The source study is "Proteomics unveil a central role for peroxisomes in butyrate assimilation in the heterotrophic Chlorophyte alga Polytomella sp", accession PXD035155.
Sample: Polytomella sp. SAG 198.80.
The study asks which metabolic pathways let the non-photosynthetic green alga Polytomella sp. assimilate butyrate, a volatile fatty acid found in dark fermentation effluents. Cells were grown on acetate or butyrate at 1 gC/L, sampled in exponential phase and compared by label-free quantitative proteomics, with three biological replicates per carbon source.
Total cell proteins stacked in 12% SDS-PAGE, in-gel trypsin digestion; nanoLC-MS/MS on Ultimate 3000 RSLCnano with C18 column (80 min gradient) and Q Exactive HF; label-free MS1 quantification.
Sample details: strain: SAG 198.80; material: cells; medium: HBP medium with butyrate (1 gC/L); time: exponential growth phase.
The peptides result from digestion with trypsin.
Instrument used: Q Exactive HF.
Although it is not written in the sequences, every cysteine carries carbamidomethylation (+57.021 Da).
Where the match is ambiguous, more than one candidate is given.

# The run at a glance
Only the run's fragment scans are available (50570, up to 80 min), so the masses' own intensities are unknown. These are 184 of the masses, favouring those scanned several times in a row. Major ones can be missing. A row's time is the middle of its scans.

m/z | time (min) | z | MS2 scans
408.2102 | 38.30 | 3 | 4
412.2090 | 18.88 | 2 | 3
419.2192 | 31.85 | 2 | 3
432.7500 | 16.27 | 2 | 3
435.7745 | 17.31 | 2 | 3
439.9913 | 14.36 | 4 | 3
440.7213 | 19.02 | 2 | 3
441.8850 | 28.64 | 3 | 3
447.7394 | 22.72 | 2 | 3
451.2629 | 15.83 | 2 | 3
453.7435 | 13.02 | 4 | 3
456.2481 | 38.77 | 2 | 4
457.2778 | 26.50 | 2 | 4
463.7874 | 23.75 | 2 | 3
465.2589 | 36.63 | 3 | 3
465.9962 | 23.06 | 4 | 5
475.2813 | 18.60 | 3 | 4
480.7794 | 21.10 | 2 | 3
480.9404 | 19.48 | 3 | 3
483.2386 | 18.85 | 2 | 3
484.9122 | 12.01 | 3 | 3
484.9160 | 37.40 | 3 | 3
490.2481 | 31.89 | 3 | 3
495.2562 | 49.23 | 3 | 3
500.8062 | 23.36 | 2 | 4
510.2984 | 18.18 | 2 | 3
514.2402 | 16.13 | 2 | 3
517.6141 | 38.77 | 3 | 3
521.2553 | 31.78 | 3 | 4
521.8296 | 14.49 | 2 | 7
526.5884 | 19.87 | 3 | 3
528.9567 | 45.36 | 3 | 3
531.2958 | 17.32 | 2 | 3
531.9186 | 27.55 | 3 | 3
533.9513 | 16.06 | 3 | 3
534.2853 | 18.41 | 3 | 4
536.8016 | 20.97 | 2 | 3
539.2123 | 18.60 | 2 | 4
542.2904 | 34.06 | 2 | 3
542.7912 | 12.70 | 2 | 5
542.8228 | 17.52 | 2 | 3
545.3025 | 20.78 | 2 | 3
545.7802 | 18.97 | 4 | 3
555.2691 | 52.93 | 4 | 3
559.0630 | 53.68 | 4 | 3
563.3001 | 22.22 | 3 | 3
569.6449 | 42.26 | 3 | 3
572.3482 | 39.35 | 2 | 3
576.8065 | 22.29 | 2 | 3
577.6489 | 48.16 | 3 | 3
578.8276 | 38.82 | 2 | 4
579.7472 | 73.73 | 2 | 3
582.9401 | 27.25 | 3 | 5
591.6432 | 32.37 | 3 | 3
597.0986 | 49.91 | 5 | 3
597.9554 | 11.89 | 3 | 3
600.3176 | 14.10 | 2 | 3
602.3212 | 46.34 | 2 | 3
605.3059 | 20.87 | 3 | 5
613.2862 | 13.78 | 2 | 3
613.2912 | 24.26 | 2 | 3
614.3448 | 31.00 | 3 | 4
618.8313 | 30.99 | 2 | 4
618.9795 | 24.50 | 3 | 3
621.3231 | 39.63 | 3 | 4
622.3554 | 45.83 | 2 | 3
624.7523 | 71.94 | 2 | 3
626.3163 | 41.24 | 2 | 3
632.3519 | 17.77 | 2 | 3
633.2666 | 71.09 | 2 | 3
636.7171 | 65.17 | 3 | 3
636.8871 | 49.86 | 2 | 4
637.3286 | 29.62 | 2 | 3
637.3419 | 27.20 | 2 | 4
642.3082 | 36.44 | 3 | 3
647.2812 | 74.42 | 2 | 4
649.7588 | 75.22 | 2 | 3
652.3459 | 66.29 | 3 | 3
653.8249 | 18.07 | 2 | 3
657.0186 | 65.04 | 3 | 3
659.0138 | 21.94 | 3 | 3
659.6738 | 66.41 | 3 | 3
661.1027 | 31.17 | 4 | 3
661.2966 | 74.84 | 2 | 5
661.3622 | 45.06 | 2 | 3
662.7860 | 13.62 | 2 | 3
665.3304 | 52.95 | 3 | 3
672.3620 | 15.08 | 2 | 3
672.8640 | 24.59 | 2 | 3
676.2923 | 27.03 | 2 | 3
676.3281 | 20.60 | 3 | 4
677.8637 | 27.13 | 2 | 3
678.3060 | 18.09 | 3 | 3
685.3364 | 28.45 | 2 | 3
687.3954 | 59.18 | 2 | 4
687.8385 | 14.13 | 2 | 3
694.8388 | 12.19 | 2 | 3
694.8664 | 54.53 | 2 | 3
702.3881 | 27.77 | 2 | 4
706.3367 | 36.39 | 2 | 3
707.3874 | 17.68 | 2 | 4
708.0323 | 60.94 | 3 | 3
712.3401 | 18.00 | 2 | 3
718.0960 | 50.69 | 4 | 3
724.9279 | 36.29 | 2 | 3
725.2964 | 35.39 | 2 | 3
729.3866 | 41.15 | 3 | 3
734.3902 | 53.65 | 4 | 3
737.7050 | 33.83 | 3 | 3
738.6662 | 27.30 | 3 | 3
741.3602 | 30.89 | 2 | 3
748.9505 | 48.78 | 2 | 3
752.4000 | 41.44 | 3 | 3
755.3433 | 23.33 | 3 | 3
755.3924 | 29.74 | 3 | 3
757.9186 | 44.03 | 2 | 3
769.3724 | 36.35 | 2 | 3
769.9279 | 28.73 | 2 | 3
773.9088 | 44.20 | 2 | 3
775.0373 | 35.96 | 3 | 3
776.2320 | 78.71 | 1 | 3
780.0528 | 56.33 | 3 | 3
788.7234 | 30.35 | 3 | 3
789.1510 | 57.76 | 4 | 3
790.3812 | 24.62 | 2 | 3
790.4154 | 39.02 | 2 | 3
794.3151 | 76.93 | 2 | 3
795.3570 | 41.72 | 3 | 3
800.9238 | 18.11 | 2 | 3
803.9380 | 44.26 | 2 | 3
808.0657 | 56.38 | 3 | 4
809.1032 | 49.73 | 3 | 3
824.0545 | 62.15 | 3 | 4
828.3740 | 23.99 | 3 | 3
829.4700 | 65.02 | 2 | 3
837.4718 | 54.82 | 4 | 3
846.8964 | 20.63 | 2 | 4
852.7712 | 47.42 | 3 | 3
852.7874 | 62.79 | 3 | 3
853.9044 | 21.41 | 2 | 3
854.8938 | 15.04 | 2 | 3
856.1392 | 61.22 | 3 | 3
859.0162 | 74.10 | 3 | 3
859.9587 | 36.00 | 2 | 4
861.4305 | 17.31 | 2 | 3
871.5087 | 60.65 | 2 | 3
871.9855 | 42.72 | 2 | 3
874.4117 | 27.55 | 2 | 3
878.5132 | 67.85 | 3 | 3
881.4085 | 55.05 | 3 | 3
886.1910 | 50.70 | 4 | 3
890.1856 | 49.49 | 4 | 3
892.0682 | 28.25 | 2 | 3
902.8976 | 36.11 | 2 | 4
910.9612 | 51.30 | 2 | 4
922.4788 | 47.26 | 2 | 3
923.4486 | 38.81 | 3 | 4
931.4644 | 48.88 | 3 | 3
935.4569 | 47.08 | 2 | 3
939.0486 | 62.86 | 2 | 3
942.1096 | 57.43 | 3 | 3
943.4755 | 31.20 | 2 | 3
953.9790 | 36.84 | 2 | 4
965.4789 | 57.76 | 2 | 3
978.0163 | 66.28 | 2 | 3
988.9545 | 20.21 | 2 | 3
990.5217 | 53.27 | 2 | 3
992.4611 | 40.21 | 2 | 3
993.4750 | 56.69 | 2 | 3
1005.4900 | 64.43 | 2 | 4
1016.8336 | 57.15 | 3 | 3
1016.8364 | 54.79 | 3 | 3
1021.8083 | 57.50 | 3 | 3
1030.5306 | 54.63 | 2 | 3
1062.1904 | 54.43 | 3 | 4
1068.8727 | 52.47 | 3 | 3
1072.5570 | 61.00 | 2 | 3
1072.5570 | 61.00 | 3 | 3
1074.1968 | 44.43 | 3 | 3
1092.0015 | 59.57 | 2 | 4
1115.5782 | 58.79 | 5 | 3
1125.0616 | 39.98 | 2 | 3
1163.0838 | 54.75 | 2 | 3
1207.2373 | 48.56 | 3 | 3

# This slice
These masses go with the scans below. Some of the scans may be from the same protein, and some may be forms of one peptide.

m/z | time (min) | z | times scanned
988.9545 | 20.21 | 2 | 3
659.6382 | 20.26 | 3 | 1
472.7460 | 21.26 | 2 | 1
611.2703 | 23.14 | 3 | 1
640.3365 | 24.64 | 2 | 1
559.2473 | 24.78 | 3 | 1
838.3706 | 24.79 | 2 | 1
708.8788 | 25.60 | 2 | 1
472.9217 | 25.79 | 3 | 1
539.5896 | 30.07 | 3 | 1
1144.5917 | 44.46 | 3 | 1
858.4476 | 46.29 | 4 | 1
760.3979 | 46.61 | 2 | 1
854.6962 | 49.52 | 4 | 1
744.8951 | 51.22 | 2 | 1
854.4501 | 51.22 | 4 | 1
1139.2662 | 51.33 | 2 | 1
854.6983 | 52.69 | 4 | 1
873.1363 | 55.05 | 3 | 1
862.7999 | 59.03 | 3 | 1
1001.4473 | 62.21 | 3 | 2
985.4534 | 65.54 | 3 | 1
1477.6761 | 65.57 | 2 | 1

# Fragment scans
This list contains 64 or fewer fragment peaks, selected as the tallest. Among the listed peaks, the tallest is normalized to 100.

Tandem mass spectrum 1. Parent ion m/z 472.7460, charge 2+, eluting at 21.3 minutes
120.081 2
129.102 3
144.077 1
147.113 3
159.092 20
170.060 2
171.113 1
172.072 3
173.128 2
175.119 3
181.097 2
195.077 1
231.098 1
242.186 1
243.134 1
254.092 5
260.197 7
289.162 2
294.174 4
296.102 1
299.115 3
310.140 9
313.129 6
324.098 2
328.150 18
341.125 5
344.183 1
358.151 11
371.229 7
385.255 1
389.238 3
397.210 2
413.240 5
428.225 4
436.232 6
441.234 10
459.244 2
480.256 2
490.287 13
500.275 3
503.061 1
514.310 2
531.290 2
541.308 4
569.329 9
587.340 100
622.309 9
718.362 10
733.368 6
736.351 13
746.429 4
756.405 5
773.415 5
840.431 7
Fragment matches:
y(1)-H2O+	129.102
a(2)+	144.077
y(1)+	147.113
immonium W	159.092
b(2)+	172.072
int TE	231.098
y(2)-H2O+	242.186
int EL	243.134
y(2)+	260.197
y(5)++	294.174
int PTE-H2O	310.140
int PTE	328.150
b(3)-NH3+	341.125
int TEL	344.183
b(3)+	358.151
y(3)-H2O+	371.229
y(3)+	389.238
int PTEL	441.234
y(4)+	490.287
y(5)-H2O+	569.329
y(5)+	587.340
y(6)+	773.415
Sequence: NGWPTELK
Estimated probability: 0.99
Other possibilities: n/a

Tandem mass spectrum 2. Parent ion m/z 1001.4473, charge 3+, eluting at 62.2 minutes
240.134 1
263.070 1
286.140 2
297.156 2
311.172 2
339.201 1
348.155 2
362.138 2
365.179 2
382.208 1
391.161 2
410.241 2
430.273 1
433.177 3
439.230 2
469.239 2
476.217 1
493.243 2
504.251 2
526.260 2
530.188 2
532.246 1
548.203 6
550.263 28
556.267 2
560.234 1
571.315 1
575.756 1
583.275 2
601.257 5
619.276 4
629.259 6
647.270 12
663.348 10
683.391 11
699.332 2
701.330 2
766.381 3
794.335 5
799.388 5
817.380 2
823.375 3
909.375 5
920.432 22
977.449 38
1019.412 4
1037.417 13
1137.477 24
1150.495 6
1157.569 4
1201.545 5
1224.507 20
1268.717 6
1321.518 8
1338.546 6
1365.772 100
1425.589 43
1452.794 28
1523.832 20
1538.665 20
Fragment matches:
int M(ox)D	263.070
b(3)+	286.140
y(2)-NH3+	348.155
int M(ox)DV	362.138
y(2)+	365.179
int FDQ	391.161
b(4)+	433.177
y(3)-NH3+	476.217
y(3)+	493.243
b(5)-H2O+	530.188
b(5)+	548.203
y(4)+	550.263
b(6)-CH4SO+	583.275
a(6)+	619.276
b(6)-H2O+	629.259
b(6)+	647.270
y(5)+	663.348
b(7)+	794.335
y(6)+	823.375
b(8)+	909.375
y(7)+	920.432
y(8)+	977.449
b(9)-H2O+	1019.412
b(9)+	1037.417
y(9)+	1137.477
b(10)+	1150.495
y(10)+	1224.507
y(11)-NH3+	1321.518
y(11)+	1338.546
y(12)+	1425.589
y(13)+	1538.665
Sequence: DGIM(ox)DVFDQIGGTVLSNSCGPCIGQW(diox)K
Estimated probability: 0.90
Other possibilities: n/a

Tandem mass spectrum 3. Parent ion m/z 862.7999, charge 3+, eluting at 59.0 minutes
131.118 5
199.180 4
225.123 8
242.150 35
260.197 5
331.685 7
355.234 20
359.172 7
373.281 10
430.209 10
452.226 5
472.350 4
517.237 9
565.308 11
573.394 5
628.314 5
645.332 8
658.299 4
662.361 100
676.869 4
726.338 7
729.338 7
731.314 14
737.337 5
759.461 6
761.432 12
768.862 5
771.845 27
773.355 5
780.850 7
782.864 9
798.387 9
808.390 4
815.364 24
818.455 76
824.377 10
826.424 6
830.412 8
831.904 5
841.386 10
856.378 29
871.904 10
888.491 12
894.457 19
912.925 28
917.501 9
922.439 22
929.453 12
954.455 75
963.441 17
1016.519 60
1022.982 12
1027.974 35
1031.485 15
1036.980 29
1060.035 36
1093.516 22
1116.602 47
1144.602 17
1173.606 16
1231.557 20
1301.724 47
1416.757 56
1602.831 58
Fragment matches:
b(2)-NH3+	225.123
b(2)+	242.150
y(2)+	260.197
b(3)+	355.234
int PFN	359.172
y(3)+	373.281
int PFNA	430.209
y(4)+	472.350
y(5)+	573.394
int PFNAWN(deam)	731.314
y(7)+	759.461
y(8)+	888.491
y(16)++	894.457
y(18)++	1016.519
y(19)++	1060.035
y(10)+	1116.602
y(12)+	1301.724
y(13)+	1416.757
y(14)+	1602.831
Sequence: LQLLSPFNAWN(deam)GKDIEDATVLIK
Estimated probability: 0.99
Other possibilities: n/a

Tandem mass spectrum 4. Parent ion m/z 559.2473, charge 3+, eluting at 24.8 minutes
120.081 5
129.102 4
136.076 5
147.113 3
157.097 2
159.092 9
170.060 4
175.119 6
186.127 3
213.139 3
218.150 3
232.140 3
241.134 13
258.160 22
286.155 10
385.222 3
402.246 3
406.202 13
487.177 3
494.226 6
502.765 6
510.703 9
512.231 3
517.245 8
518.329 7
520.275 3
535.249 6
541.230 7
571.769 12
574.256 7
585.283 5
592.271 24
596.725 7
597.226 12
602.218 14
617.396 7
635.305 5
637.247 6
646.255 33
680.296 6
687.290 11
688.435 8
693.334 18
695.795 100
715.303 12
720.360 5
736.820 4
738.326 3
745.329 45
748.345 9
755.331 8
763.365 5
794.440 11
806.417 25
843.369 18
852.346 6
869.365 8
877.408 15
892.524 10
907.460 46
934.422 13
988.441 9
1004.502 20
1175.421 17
Fragment matches:
int VG-CO	129.102
immonium Y	136.076
int VG	157.097
immonium W	159.092
y(1)+	175.119
a(2)+	258.160
b(2)+	286.155
b(3)+	385.222
y(4)+	406.202
y(9)++	510.703
y(5)+	535.249
y(6)-H2O+	574.256
y(6)+	592.271
y(11)++	596.725
y(12)-H2O++	637.247
y(12)++	646.255
y(13)-NH3++	687.290
y(13)++	695.795
y(14)-NH3++	736.820
y(14)++	745.329
y(7)+	755.331
y(8)-NH3+	852.346
y(8)+	869.365
y(11)-NH3+	1175.421
Sequence: WVVVGDENYGEGSSR + a sodium ion in place of a proton (+21.982 Da) (site open)
Estimated probability: 0.90
Other possibilities: n/a

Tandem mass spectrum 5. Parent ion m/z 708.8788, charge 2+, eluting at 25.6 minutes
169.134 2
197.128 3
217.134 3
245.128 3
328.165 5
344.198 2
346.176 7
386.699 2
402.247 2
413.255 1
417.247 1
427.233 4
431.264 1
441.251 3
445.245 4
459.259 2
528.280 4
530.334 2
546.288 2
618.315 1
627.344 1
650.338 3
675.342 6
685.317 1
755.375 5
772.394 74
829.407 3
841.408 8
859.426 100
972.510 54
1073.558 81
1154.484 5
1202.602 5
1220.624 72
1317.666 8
Fragment matches:
a(2)+	169.134
b(2)+	197.128
int PF-CO	217.134
int PF	245.128
int PFT-H2O	328.165
b(3)+	344.198
int PFT	346.176
y(7)++	386.699
y(3)+	402.247
a(4)+	417.247
b(4)-H2O+	427.233
b(4)+	445.245
int PFTI	459.259
y(10)-H2O++	528.280
int PFTIS	546.288
y(5)+	618.315
b(6)-H2O+	627.344
y(12)-H2O++	650.338
y(6)+	675.342
y(7)+	772.394
y(8)-H2O+	841.408
y(8)+	859.426
y(9)+	972.510
y(10)+	1073.558
y(11)+	1220.624
Sequence: VPFTISPGSEQVR
Estimated probability: 0.99
Other possibilities: n/a

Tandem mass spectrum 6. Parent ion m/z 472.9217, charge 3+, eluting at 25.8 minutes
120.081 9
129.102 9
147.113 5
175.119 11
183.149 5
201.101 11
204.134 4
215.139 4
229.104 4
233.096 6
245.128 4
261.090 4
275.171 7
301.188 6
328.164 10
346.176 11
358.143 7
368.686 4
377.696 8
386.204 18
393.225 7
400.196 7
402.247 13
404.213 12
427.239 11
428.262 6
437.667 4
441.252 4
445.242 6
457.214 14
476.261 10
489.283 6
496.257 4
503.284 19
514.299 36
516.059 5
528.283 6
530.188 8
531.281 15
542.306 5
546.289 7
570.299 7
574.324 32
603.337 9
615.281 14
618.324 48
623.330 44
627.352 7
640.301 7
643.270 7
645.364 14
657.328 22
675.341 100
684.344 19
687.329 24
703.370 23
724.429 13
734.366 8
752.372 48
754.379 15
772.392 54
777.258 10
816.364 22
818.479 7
The same neutral mass as scan 5, at another charge and at about the same time. Shared peaks include that scan's b(4)+, y(3)+, y(5)+, y(6)+ and y(7)+.
Fragment matches:
immonium F	120.081
y(1)+	175.119
int PFT-H2O	328.164
int PFT	346.176
y(7)-H2O++	377.696
y(3)+	402.247
b(4)-H2O+	427.239
b(4)+	445.242
y(10)-H2O++	528.283
y(4)+	531.281
int PFTIS	546.289
y(5)+	618.324
b(6)-H2O+	627.352
b(6)+	645.364
y(6)-H2O+	657.328
y(6)+	675.341
y(7)-H2O+	754.379
y(7)+	772.392
Sequence: VPFTISPGSEQVR
Estimated probability: 0.99
Other possibilities: n/a

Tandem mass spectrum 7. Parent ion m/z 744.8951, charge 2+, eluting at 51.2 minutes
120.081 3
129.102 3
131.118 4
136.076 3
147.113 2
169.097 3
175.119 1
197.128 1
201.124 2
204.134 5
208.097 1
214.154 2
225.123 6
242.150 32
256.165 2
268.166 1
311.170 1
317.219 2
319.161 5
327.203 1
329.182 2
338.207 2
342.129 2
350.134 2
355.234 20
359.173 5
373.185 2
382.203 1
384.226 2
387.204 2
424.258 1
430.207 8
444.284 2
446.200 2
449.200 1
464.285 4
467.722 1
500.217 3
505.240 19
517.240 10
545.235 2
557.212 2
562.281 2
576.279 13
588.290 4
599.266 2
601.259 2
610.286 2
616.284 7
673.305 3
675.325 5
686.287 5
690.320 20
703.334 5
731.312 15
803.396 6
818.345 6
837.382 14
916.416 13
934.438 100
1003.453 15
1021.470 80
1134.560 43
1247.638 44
Against scan 3, this peptide measures about 1097.60 Da lighter. Shared peaks include scan 3's b(2)+ and b(3)+. Moved by the same mass, divided by the ion's charge: scan 3's y(13)+ to 319.161 (y(3)+ here), y(14)+ to 505.240 (y(4)+ here), y(18)++ to 467.722 (y(8)++ here).
Fragment matches:
immonium F	120.081
y(1)-H2O+	129.102
y(1)+	147.113
int LS	201.124
y(2)+	204.134
a(2)+	214.154
b(2)-NH3+	225.123
b(2)+	242.150
y(3)+	319.161
b(3)-NH3+	338.207
b(3)+	355.234
int PFN	359.173
int PFNA	430.207
int SPFN	446.200
y(8)++	467.722
y(4)+	505.240
y(5)+	576.279
int PFNAW	616.284
y(6)+	690.320
int PFNAWN(deam)	731.312
y(7)+	837.382
y(8)+	934.438
y(9)-H2O+	1003.453
y(9)+	1021.470
y(10)+	1134.560
y(11)+	1247.638
Sequence: LQLLSPFNAWN(deam)GK
Estimated probability: 0.99
Other possibilities: n/a

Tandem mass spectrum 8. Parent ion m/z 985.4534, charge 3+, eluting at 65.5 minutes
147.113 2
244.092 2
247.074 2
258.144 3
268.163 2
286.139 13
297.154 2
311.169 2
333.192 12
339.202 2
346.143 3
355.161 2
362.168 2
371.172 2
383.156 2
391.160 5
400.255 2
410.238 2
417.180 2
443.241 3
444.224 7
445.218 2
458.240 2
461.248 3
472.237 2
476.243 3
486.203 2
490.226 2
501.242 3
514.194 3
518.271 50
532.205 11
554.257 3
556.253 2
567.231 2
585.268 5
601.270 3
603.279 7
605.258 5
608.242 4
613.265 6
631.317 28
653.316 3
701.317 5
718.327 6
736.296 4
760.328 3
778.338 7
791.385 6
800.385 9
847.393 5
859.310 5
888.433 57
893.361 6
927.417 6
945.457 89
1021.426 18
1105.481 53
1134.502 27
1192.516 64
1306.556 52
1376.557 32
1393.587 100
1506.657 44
Fragment matches:
y(1)+	147.113
int DQ	244.092
int MD	247.074
a(3)+	258.144
b(3)+	286.139
y(2)+	333.192
int MDV	346.143
int DVF	362.168
int PCI	371.172
int FDQ	391.160
b(4)+	417.180
y(3)-NH3+	444.224
y(3)+	461.248
int VFDQ	490.226
y(4)-NH3+	501.242
b(5)-H2O+	514.194
y(4)+	518.271
b(5)+	532.205
int PCIGQ	556.253
b(6)-H2O+	613.265
b(7)-H2O+	760.328
b(7)+	778.338
y(6)+	791.385
y(7)+	888.433
b(8)+	893.361
y(8)+	945.457
b(9)+	1021.426
y(9)+	1105.481
b(10)+	1134.502
y(10)+	1192.516
y(11)+	1306.556
y(12)-NH3+	1376.557
y(12)+	1393.587
y(13)+	1506.657
Sequence: DGIMDVFDQIGGTVLSNSCGPCIGQWK
Estimated probability: 0.99
Other possibilities: n/a

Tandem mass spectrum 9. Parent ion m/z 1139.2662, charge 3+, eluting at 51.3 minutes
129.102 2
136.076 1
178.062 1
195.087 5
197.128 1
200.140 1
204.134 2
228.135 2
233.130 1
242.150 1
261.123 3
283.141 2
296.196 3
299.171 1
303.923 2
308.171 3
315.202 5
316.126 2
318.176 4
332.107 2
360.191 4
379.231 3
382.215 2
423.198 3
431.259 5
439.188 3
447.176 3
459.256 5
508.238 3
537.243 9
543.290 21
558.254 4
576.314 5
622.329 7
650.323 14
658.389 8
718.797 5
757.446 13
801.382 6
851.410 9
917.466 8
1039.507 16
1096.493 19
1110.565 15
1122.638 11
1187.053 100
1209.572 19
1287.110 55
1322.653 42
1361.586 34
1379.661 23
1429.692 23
Fragment matches:
y(1)-H2O+	129.102
b(2)+	195.087
y(2)+	204.134
int IGA	242.150
int PNA	283.141
int AIN	299.171
b(3)+	308.171
int SNN	316.126
y(3)+	318.176
y(7)++	379.231
b(4)+	423.198
y(4)+	431.259
b(5)+	537.243
a(6)+	622.329
b(6)+	650.323
y(6)+	658.389
y(7)+	757.446
b(8)+	851.410
b(10)+	1096.493
b(11)+	1209.572
b(12)+	1322.653
b(13)+	1379.661
Sequence: GHLDNISNNMLIGAINIDNEKPNAVVNLLNGK at M+1
Estimated probability: 0.80
Other possibilities: other, 0.20

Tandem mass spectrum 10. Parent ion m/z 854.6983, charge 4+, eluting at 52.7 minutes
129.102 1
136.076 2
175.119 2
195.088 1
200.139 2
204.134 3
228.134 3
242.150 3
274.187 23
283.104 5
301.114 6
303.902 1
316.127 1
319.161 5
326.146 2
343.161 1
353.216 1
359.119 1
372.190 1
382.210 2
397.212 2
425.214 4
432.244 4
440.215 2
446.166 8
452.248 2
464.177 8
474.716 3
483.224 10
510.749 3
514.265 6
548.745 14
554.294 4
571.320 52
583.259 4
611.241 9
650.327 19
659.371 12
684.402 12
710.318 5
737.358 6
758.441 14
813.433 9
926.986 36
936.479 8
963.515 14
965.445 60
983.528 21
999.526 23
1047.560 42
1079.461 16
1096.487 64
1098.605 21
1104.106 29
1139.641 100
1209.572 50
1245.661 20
Fragment matches:
y(1)-H2O+	129.102
b(2)+	195.088
int NI-CO	200.139
y(2)+	204.134
int NI	228.134
int IGA	242.150
int SNN	316.127
y(3)+	319.161
int LDN	343.161
int DNE	359.119
int NEK	372.190
int PNAV	382.210
y(4)+	432.244
b(9)-NH3++	474.716
b(9)++	483.224
b(10)++	548.745
b(6)+	650.327
y(6)+	659.371
b(7)+	737.358
y(7)+	758.441
y(15)++	813.433
y(17)++	926.986
b(9)+	965.445
y(18)++	983.528
y(20)++	1047.560
b(10)-NH3+	1079.461
b(10)+	1096.487
y(21)++	1104.106
y(11)+	1139.641
b(11)+	1209.572
Sequence: GHLDNISNNMLIGAINIDNEKPNAVVNLLN(deam)GK
Estimated probability: 0.98
Other possibilities: n/a

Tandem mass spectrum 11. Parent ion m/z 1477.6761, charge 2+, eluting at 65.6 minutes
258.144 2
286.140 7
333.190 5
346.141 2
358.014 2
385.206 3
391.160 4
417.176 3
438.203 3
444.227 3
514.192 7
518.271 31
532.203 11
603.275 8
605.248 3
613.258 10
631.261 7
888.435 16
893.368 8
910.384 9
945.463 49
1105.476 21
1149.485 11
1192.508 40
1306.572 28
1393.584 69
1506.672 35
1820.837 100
The same neutral mass as scan 8, at another charge and at about the same time. Recurring here: scan 8's y(4)+, y(7)+, y(8)+, y(9)+, y(10)+, y(11)+, y(12)+ and y(13)+.
Fragment matches:
a(3)+	258.144
b(3)+	286.140
y(2)+	333.190
int MDV	346.141
int FDQ	391.160
b(4)+	417.176
y(3)-NH3+	444.227
b(5)-H2O+	514.192
y(4)+	518.271
b(5)+	532.203
a(6)+	603.275
b(6)-H2O+	613.258
b(6)+	631.261
y(7)+	888.435
b(8)+	893.368
y(8)+	945.463
y(9)+	1105.476
y(10)+	1192.508
y(11)+	1306.572
y(12)+	1393.584
y(13)+	1506.672
y(17)+	1820.837
Sequence: DGIMDVFDQIGGTVLSNSCGPCIGQWK
Estimated probability: 0.99
Other possibilities: n/a

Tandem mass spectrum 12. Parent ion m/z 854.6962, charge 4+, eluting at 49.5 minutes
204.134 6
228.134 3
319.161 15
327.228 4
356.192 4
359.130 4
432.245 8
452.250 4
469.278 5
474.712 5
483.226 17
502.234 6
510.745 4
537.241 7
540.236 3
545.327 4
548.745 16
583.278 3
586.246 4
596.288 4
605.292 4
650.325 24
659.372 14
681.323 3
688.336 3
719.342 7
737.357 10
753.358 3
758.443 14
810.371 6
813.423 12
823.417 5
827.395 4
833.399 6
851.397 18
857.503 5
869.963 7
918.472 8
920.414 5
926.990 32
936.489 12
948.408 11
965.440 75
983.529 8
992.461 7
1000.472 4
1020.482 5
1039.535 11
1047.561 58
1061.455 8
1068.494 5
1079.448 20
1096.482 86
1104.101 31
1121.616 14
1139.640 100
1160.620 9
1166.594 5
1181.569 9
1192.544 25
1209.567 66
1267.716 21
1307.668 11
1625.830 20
The same precursor as scan 10, but 3 min earlier. Recurring here: scan 10's y(6)+, y(7)+, y(11)+, y(15)++, y(17)++, y(18)++, y(20)++ and y(21)++.
Fragment matches:
y(2)+	204.134
int NI	228.134
y(3)+	319.161
int GAIN	356.192
y(4)+	432.245
b(9)-NH3++	474.712
b(9)++	483.226
b(5)+	537.241
b(10)-NH3++	540.236
y(5)+	545.327
b(10)++	548.745
b(11)-H2O++	596.288
b(11)++	605.292
b(6)+	650.325
y(6)+	659.372
b(7)-H2O+	719.342
b(7)+	737.357
y(7)+	758.443
y(15)++	813.423
b(8)-H2O+	833.399
b(8)+	851.397
y(8)+	857.503
y(16)++	869.963
y(17)-NH3++	918.472
y(17)++	926.990
b(9)-NH3+	948.408
b(9)+	965.440
y(18)++	983.529
y(20)++	1047.561
a(10)+	1068.494
b(10)-NH3+	1079.448
b(10)+	1096.482
y(21)++	1104.101
y(11)+	1139.640
a(11)+	1181.569
b(11)-NH3+	1192.544
b(11)+	1209.567
y(15)+	1625.830
Sequence: GHLDNISNNMLIGAINIDNEKPNAVVNLLN(deam)GK
Estimated probability: 0.98
Other possibilities: n/a

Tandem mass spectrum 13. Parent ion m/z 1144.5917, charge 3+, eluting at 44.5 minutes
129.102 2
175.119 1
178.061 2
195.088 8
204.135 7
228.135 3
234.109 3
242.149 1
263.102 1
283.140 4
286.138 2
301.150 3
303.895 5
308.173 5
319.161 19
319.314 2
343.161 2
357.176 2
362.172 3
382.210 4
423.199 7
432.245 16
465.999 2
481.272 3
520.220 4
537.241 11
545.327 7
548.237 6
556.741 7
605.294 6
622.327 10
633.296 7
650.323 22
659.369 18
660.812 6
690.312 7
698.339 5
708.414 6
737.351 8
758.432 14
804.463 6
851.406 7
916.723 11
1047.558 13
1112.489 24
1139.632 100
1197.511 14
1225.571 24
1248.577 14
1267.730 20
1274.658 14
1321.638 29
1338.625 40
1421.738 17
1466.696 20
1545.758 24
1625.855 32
Relative to scan 10, the neutral mass is about 15.99 Da heavier. Shared peaks include scan 10's b(7)+, y(2)+, y(3)+, y(4)+, y(6)+, y(7)+, y(11)+ and y(20)++. Shifted by that mass, divided by the ion's charge: scan 10's b(10)+ to 1112.489, b(10)++ to 556.741, b(11)+ to 1225.571.
Fragment matches:
y(1)-H2O+	129.102
b(2)+	195.088
y(2)+	204.135
int NI	228.135
int IGA	242.149
int PNA	283.140
int LN(deam)G	286.138
y(3)-H2O+	301.150
b(3)+	308.173
y(3)+	319.161
int LDN	343.161
int PNAV	382.210
b(4)+	423.199
y(4)+	432.245
b(5)-NH3+	520.220
b(5)+	537.241
y(5)+	545.327
b(10)-NH3++	548.237
b(10)++	556.741
a(6)+	622.327
b(6)-NH3+	633.296
b(6)+	650.323
y(6)+	659.369
b(12)-H2O++	660.812
b(13)++	698.339
b(7)+	737.351
y(7)+	758.432
b(8)+	851.406
y(20)++	1047.558
b(10)+	1112.489
y(11)+	1139.632
b(11)+	1225.571
y(12)+	1267.730
b(12)-NH3+	1321.638
b(12)+	1338.625
b(14)+	1466.696
y(15)+	1625.855
Sequence: GHLDNISNNM(ox)LIGAINIDNEKPNAVVNLLN(deam)GK
Estimated probability: 0.99
Other possibilities: n/a

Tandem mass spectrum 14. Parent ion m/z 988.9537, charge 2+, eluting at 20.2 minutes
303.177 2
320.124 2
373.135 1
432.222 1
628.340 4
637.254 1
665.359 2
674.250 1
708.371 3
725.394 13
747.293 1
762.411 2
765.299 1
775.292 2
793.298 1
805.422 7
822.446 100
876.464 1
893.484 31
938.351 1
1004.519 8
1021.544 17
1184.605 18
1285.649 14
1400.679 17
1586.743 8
Fragment matches:
y(2)+	303.177
b(3)+	320.124
int DAGE	373.135
y(3)+	432.222
y(5)+	628.340
y(6)-NH3+	708.371
y(6)+	725.394
b(8)-H2O+	775.292
b(8)+	793.298
y(7)-NH3+	805.422
y(7)+	822.446
y(8)-NH3+	876.464
y(8)+	893.484
b(9)-H2O+	938.351
y(9)-NH3+	1004.519
y(9)+	1021.544
y(10)+	1184.605
y(11)+	1285.649
y(12)+	1400.679
y(14)+	1586.743
Sequence: GFDAGEDTYQAPPPVEQR
Estimated probability: 0.99
Other possibilities: n/a

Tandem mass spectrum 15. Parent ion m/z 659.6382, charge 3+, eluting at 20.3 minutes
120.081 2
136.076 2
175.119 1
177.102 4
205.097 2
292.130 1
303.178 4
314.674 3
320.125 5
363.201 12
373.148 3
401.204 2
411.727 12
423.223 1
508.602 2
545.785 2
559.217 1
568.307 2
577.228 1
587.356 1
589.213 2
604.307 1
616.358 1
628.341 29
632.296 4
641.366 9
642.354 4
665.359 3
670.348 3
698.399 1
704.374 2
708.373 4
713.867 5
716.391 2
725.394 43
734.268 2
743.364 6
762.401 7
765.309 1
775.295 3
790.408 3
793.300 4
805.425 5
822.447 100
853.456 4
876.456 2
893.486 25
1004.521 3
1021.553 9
Same neutral mass as scan 14, in a different charge state and at about the same time. Recurring here: scan 14's b(3)+, b(8)+, y(2)+, y(5)+, y(6)+, y(7)+ and y(8)+.
Fragment matches:
immonium F	120.081
immonium Y	136.076
y(1)+	175.119
a(2)+	177.102
b(2)+	205.097
a(3)+	292.130
y(2)+	303.178
y(5)++	314.674
b(3)+	320.125
y(6)++	363.201
b(4)-H2O+	373.148
y(7)++	411.727
int PPVE	423.223
b(6)-H2O+	559.217
b(6)+	577.228
y(5)+	628.341
y(6)-NH3+	708.373
y(6)+	725.394
a(8)+	765.309
b(8)-H2O+	775.295
b(8)+	793.300
y(7)-NH3+	805.425
y(7)+	822.447
y(8)-NH3+	876.456
y(8)+	893.486
y(9)-NH3+	1004.521
Sequence: GFDAGEDTYQAPPPVEQR
Estimated probability: 0.99
Other possibilities: n/a

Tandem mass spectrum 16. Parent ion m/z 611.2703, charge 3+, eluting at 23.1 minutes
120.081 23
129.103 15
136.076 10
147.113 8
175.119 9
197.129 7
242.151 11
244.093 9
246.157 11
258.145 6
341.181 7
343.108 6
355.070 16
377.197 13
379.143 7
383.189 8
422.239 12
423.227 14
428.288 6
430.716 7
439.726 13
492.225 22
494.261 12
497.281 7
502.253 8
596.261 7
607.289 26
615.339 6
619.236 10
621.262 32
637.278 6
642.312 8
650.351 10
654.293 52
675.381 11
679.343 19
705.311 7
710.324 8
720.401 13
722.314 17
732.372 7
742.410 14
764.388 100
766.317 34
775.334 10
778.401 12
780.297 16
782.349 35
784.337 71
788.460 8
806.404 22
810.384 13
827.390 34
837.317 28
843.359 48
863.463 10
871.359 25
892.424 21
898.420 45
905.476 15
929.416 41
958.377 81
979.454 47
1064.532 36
Fragment matches:
immonium Y	136.076
y(1)+	175.119
b(3)+	242.151
y(2)+	246.157
int IGS	258.145
y(3)+	377.197
y(4)+	492.225
y(5)+	621.262
y(6)-H2O+	766.317
y(6)+	784.337
y(7)+	871.359
Sequence: AGLIGSCTNSSYEDMAR
Estimated probability: 0.99
Other possibilities: n/a

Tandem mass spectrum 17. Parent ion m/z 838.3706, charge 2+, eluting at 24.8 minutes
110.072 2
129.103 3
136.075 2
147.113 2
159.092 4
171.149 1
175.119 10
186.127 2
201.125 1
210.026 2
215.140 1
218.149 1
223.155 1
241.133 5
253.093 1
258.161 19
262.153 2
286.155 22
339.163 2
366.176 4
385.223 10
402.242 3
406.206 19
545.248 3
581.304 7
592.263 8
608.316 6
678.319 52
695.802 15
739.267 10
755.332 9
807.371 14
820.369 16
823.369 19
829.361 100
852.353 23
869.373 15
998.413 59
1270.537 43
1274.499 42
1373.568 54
The same neutral mass as scan 4, at another charge and at about the same time. A modification may sit on another residue here, which would move the fragments between the two sites. Shared peaks include that scan's b(2)+, b(3)+, y(1)+, y(4)+, y(6)+, y(7)+, y(8)+ and y(13)++.
Fragment matches:
immonium Y	136.075
immonium W	159.092
y(1)+	175.119
a(2)+	258.161
y(2)+	262.153
b(2)+	286.155
b(3)+	385.223
y(4)+	406.206
y(6)+	592.263
b(6)+	678.319
y(13)++	695.802
y(7)+	755.332
b(7)+	807.371
precursor-H2O++	829.361
y(8)-NH3+	852.353
y(8)+	869.373
y(9)+	998.413
b(11)+	1270.537
y(12)-NH3+	1274.499
y(13)-NH3+	1373.568
Sequence: WVVVGDENYGEGSSR with a sodium ion in place of a proton (+21.982 Da) (unlocalised)
Estimated probability: 0.90
Other possibilities: n/a

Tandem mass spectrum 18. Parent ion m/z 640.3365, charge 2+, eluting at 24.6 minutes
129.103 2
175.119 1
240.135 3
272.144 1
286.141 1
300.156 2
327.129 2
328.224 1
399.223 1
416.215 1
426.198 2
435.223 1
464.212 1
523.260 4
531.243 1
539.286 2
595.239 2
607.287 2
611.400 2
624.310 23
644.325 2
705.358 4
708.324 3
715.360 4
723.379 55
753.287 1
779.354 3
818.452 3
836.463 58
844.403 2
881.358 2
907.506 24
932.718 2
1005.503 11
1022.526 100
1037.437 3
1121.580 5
Fragment matches:
y(1)+	175.119
b(3)-H2O+	240.135
int VN(deam)A	286.141
int N(deam)AI	300.156
int VN(deam)AI	399.223
b(5)-H2O+	426.198
int VTSF	435.223
y(4)+	523.260
b(6)-H2O+	539.286
y(5)-NH3+	607.287
y(5)+	624.310
y(6)+	723.379
y(7)-H2O+	818.452
y(7)+	836.463
y(8)+	907.506
y(9)-NH3+	1005.503
y(9)+	1022.526
Sequence: GTVN(deam)AIVTSFNR
Estimated probability: 0.99
Other possibilities: n/a

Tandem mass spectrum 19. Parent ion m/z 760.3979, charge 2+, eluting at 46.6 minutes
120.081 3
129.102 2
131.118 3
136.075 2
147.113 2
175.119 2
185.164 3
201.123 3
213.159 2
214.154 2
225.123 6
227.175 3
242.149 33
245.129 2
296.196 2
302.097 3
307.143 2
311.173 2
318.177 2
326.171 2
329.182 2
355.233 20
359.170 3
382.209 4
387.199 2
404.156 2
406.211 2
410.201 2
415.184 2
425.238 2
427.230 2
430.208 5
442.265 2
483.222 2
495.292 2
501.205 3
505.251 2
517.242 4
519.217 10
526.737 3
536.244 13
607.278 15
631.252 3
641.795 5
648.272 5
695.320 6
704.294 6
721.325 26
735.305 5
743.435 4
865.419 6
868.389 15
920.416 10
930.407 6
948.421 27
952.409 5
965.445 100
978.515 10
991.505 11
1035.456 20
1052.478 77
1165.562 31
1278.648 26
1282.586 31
Relative to scan 7, this peptide measures about 31.01 Da heavier. Shared peaks include that scan's b(2)+, b(3)+ and y(1)+. Shifted by that mass: that scan's y(4)+ to 536.244, y(5)+ to 607.278, y(6)+ to 721.325, y(7)+ to 868.389, y(8)+ to 965.445.
Fragment matches:
immonium F	120.081
y(1)-H2O+	129.102
y(1)+	147.113
int LS	201.123
a(2)+	214.154
b(2)-NH3+	225.123
int LL	227.175
b(2)+	242.149
int PF	245.129
y(3)+	318.177
b(3)+	355.233
int PFN	359.170
int NAW(diox)	404.156
int PFNA	430.208
int QLLS	442.265
y(8)++	483.222
y(4)-NH3+	519.217
y(9)++	526.737
y(4)+	536.244
y(5)+	607.278
int PFNAW(diox)	648.272
y(6)-NH3+	704.294
y(6)+	721.325
y(7)+	868.389
y(8)-NH3+	948.421
y(8)+	965.445
y(9)-NH3+	1035.456
y(9)+	1052.478
y(10)+	1165.562
y(11)+	1278.648
Sequence: LQLLSPFNAW(diox)NGK
Estimated probability: 0.90
Other possibilities: n/a

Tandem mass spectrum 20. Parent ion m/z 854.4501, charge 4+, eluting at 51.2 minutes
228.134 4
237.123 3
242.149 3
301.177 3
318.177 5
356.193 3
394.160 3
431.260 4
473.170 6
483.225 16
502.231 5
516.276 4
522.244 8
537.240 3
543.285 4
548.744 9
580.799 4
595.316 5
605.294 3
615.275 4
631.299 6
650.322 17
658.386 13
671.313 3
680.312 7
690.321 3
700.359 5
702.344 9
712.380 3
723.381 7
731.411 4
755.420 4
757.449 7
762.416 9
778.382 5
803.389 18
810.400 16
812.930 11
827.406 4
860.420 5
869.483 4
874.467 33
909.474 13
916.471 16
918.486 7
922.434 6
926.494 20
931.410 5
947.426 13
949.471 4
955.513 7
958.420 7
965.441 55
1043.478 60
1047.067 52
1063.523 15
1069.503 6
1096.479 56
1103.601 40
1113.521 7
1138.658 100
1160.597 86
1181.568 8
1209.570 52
Against scan 12, the neutral mass is about 0.98 Da lighter. The peaks in common include scan 12's b(5)+, b(6)+, b(9)+, b(9)++, b(10)+, b(10)++, b(11)+ and b(11)++. Shifted by that mass: that scan's y(3)+ to 318.177, y(4)+ to 431.260, y(6)+ to 658.386, y(7)+ to 757.449, y(11)+ to 1138.658.
Fragment matches:
int NI	228.134
int IGA	242.149
y(3)+	318.177
int GAIN	356.193
y(4)+	431.260
b(9)++	483.225
b(5)+	537.240
b(10)++	548.744
int PNAVVN	595.316
b(11)++	605.294
b(6)+	650.322
y(6)+	658.386
y(14)++	755.420
y(7)+	757.449
y(15)++	812.930
y(16)++	869.483
y(17)++	926.494
b(9)-H2O+	947.426
b(9)+	965.441
y(20)++	1047.067
b(10)+	1096.479
y(21)++	1103.601
y(11)+	1138.658
a(11)+	1181.568
b(11)+	1209.570
Sequence: GHLDNISNNMLIGAINIDNEKPNAVVNLLNGK
Estimated probability: 0.90
Other possibilities: n/a

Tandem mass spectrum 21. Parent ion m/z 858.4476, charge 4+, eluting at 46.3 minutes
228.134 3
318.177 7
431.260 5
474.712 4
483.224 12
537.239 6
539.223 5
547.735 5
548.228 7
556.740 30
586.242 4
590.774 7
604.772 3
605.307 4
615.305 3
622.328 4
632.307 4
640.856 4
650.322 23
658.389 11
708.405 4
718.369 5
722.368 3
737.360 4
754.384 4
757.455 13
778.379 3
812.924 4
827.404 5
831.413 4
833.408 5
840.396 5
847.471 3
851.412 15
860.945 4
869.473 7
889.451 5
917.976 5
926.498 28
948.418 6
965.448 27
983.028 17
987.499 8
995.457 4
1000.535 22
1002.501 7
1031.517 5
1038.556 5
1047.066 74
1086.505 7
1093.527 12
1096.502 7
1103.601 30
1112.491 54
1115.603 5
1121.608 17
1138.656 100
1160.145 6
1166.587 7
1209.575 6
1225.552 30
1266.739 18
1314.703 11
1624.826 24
Against scan 13, this peptide measures about 0.99 Da lighter. Shared peaks include scan 13's b(5)+, b(6)+, b(7)+, b(8)+, b(10)+, b(10)++ and b(11)+. Shifted by that mass: that scan's y(3)+ to 318.177, y(4)+ to 431.260, y(6)+ to 658.389, y(7)+ to 757.455, y(11)+ to 1138.656.
Fragment matches:
int NI	228.134
y(3)+	318.177
y(4)+	431.260
b(9)-NH3++	474.712
b(9)++	483.224
b(5)+	537.239
b(10)-H2O++	547.735
b(10)-NH3++	548.228
b(10)++	556.740
b(11)-NH3++	604.772
a(6)+	622.328
b(6)-H2O+	632.307
b(6)+	650.322
y(6)+	658.389
b(7)+	737.360
y(7)+	757.455
y(15)++	812.924
b(8)+	851.412
y(16)++	869.473
y(17)-NH3++	917.976
y(17)++	926.498
b(9)-NH3+	948.418
b(9)+	965.448
y(18)++	983.028
b(29)+++	1038.556
y(20)++	1047.066
y(21)++	1103.601
b(10)+	1112.491
y(11)+	1138.656
y(22)++	1160.145
b(11)+	1225.552
y(12)+	1266.739
Sequence: GHLDNISNNM(ox)LIGAINIDNEKPNAVVNLLNGK
Estimated probability: 0.99
Other possibilities: n/a

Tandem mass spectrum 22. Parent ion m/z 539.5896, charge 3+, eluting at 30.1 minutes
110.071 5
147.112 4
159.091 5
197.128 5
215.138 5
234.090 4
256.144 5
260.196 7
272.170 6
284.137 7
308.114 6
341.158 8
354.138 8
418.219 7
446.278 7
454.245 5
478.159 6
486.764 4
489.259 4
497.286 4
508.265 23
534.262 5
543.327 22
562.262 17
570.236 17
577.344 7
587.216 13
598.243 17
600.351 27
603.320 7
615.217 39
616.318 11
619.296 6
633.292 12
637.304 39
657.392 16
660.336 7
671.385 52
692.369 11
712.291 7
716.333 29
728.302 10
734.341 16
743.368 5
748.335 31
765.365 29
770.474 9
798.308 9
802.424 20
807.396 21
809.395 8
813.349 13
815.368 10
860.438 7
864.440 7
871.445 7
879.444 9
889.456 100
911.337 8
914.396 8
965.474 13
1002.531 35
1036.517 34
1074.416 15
Fragment matches:
immonium H	110.071
y(1)+	147.112
immonium W	159.091
a(2)+	234.090
int PW-CO	256.144
y(2)+	260.196
y(4)++	272.170
int PW	284.137
b(5)++	308.114
int GPW	341.158
int TDH	354.138
y(3)+	446.278
int GPWL	454.245
b(4)+	478.159
y(4)+	543.327
y(5)+	600.351
b(5)+	615.217
y(6)+	671.385
b(6)+	728.302
y(7)+	802.424
y(8)-H2O+	871.445
y(8)+	889.456
Sequence: CTTDHISMAGPWLK
Estimated probability: 0.99
Other possibilities: n/a

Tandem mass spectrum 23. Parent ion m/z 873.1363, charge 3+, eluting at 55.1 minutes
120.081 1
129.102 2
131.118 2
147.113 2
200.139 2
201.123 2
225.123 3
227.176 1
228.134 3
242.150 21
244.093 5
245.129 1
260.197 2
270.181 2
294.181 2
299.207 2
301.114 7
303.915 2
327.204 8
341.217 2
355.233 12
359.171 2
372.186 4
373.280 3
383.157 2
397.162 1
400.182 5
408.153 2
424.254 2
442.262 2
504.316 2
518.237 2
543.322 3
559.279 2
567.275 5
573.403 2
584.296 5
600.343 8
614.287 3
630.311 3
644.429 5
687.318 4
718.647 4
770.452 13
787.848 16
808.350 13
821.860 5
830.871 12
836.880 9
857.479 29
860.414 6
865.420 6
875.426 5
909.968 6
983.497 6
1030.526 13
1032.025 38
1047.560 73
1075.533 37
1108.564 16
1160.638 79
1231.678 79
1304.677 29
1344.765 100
Compared with scan 19, the neutral mass is about 1097.61 Da heavier. Recurring here: scan 19's b(2)+, b(3)+ and y(1)+. Moved by the same mass, divided by the ion's charge: scan 19's y(8)++ to 1032.025 (y(18)++ here), y(9)++ to 1075.533 (y(19)++ here).
Fragment matches:
immonium F	120.081
y(1)-H2O+	129.102
y(1)+	147.113
b(2)-NH3+	225.123
b(2)+	242.150
y(2)+	260.197
b(3)+	355.233
y(3)+	373.280
y(6)+	644.429
y(16)++	909.968
y(17)++	983.497
y(18)++	1032.025
y(19)++	1075.533
Sequence: LQLLSPFNAW(diox)NGKDIEDATVLIK
Estimated probability: 0.75
Other possibilities: other, 0.25

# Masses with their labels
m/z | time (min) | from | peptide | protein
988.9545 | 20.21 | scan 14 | GFDAGEDTYQAPPPVEQR | Aconitate hydratase (A0A7S0YT76)
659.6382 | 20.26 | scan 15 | GFDAGEDTYQAPPPVEQR | Aconitate hydratase (A0A7S0YT76)
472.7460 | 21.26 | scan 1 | NGWPTELK | Aconitate hydratase (A0A7S0YT76)
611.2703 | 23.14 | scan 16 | AGLIGSCTNSSYEDMAR | Aconitate hydratase (A0A7S0YT76)
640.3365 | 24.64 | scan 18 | GTVN(deam)AIVTSFNR | Aconitate hydratase (A0A7S0YT76)
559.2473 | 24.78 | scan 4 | WVVVGDENYGEGSSR, carrying a sodium ion in place of a proton (+21.982 Da) at an undetermined site | Aconitate hydratase (A0A7S0YT76)
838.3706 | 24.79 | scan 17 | WVVVGDENYGEGSSR and a sodium ion in place of a proton (+21.982 Da), position not fixed by the fragments | Aconitate hydratase (A0A7S0YT76)
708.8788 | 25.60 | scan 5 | VPFTISPGSEQVR | Aconitate hydratase (A0A7S0YT76)
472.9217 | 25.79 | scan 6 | VPFTISPGSEQVR | Aconitate hydratase (A0A7S0YT76)
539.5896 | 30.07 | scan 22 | CTTDHISMAGPWLK | Aconitate hydratase (A0A7S0YT76)
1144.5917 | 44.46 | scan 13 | GHLDNISNNM(ox)LIGAINIDNEKPNAVVNLLN(deam)GK | Aconitate hydratase (A0A7S0YT76)
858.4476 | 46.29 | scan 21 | GHLDNISNNM(ox)LIGAINIDNEKPNAVVNLLNGK | Aconitate hydratase (A0A7S0YT76)
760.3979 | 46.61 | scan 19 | LQLLSPFNAW(diox)NGK | Aconitate hydratase (A0A7S0YT76)
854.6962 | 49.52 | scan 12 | GHLDNISNNMLIGAINIDNEKPNAVVNLLN(deam)GK | Aconitate hydratase (A0A7S0YT76)
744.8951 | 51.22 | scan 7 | LQLLSPFNAWN(deam)GK | Aconitate hydratase (A0A7S0YT76)
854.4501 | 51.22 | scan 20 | GHLDNISNNMLIGAINIDNEKPNAVVNLLNGK | Aconitate hydratase (A0A7S0YT76)
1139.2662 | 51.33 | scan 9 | GHLDNISNNMLIGAINIDNEKPNAVVNLLNGK at M+1 (uncertain) | Aconitate hydratase (A0A7S0YT76), if the peptide is right
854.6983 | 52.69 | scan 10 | GHLDNISNNMLIGAINIDNEKPNAVVNLLN(deam)GK | Aconitate hydratase (A0A7S0YT76)
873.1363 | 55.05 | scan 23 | LQLLSPFNAW(diox)NGKDIEDATVLIK (uncertain) | Aconitate hydratase (A0A7S0YT76), if the peptide is right
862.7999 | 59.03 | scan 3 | LQLLSPFNAWN(deam)GKDIEDATVLIK | Aconitate hydratase (A0A7S0YT76)
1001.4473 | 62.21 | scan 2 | DGIM(ox)DVFDQIGGTVLSNSCGPCIGQW(diox)K | Aconitate hydratase (A0A7S0YT76)
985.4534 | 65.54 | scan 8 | DGIMDVFDQIGGTVLSNSCGPCIGQWK | Aconitate hydratase (A0A7S0YT76)
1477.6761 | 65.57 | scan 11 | DGIMDVFDQIGGTVLSNSCGPCIGQWK | Aconitate hydratase (A0A7S0YT76)

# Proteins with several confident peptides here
- Scans 1, 2, 3, 4, 5, 6, 7, 8, 10, 11, 12, 13, 14, 15, 16, 17, 18, 19, 20, 21 and 22: 11 peptides of Aconitate hydratase (PPAR00522_LOCUS18565, A0A7S0YT76, Polytomella parva). These scans cover residues 17-41, 58-70, 76-102, 109-120, 182-199, 213-235, 240-253, 256-287 and 305-319 of its 433 residues. Scans 9 and 23 may belong here too.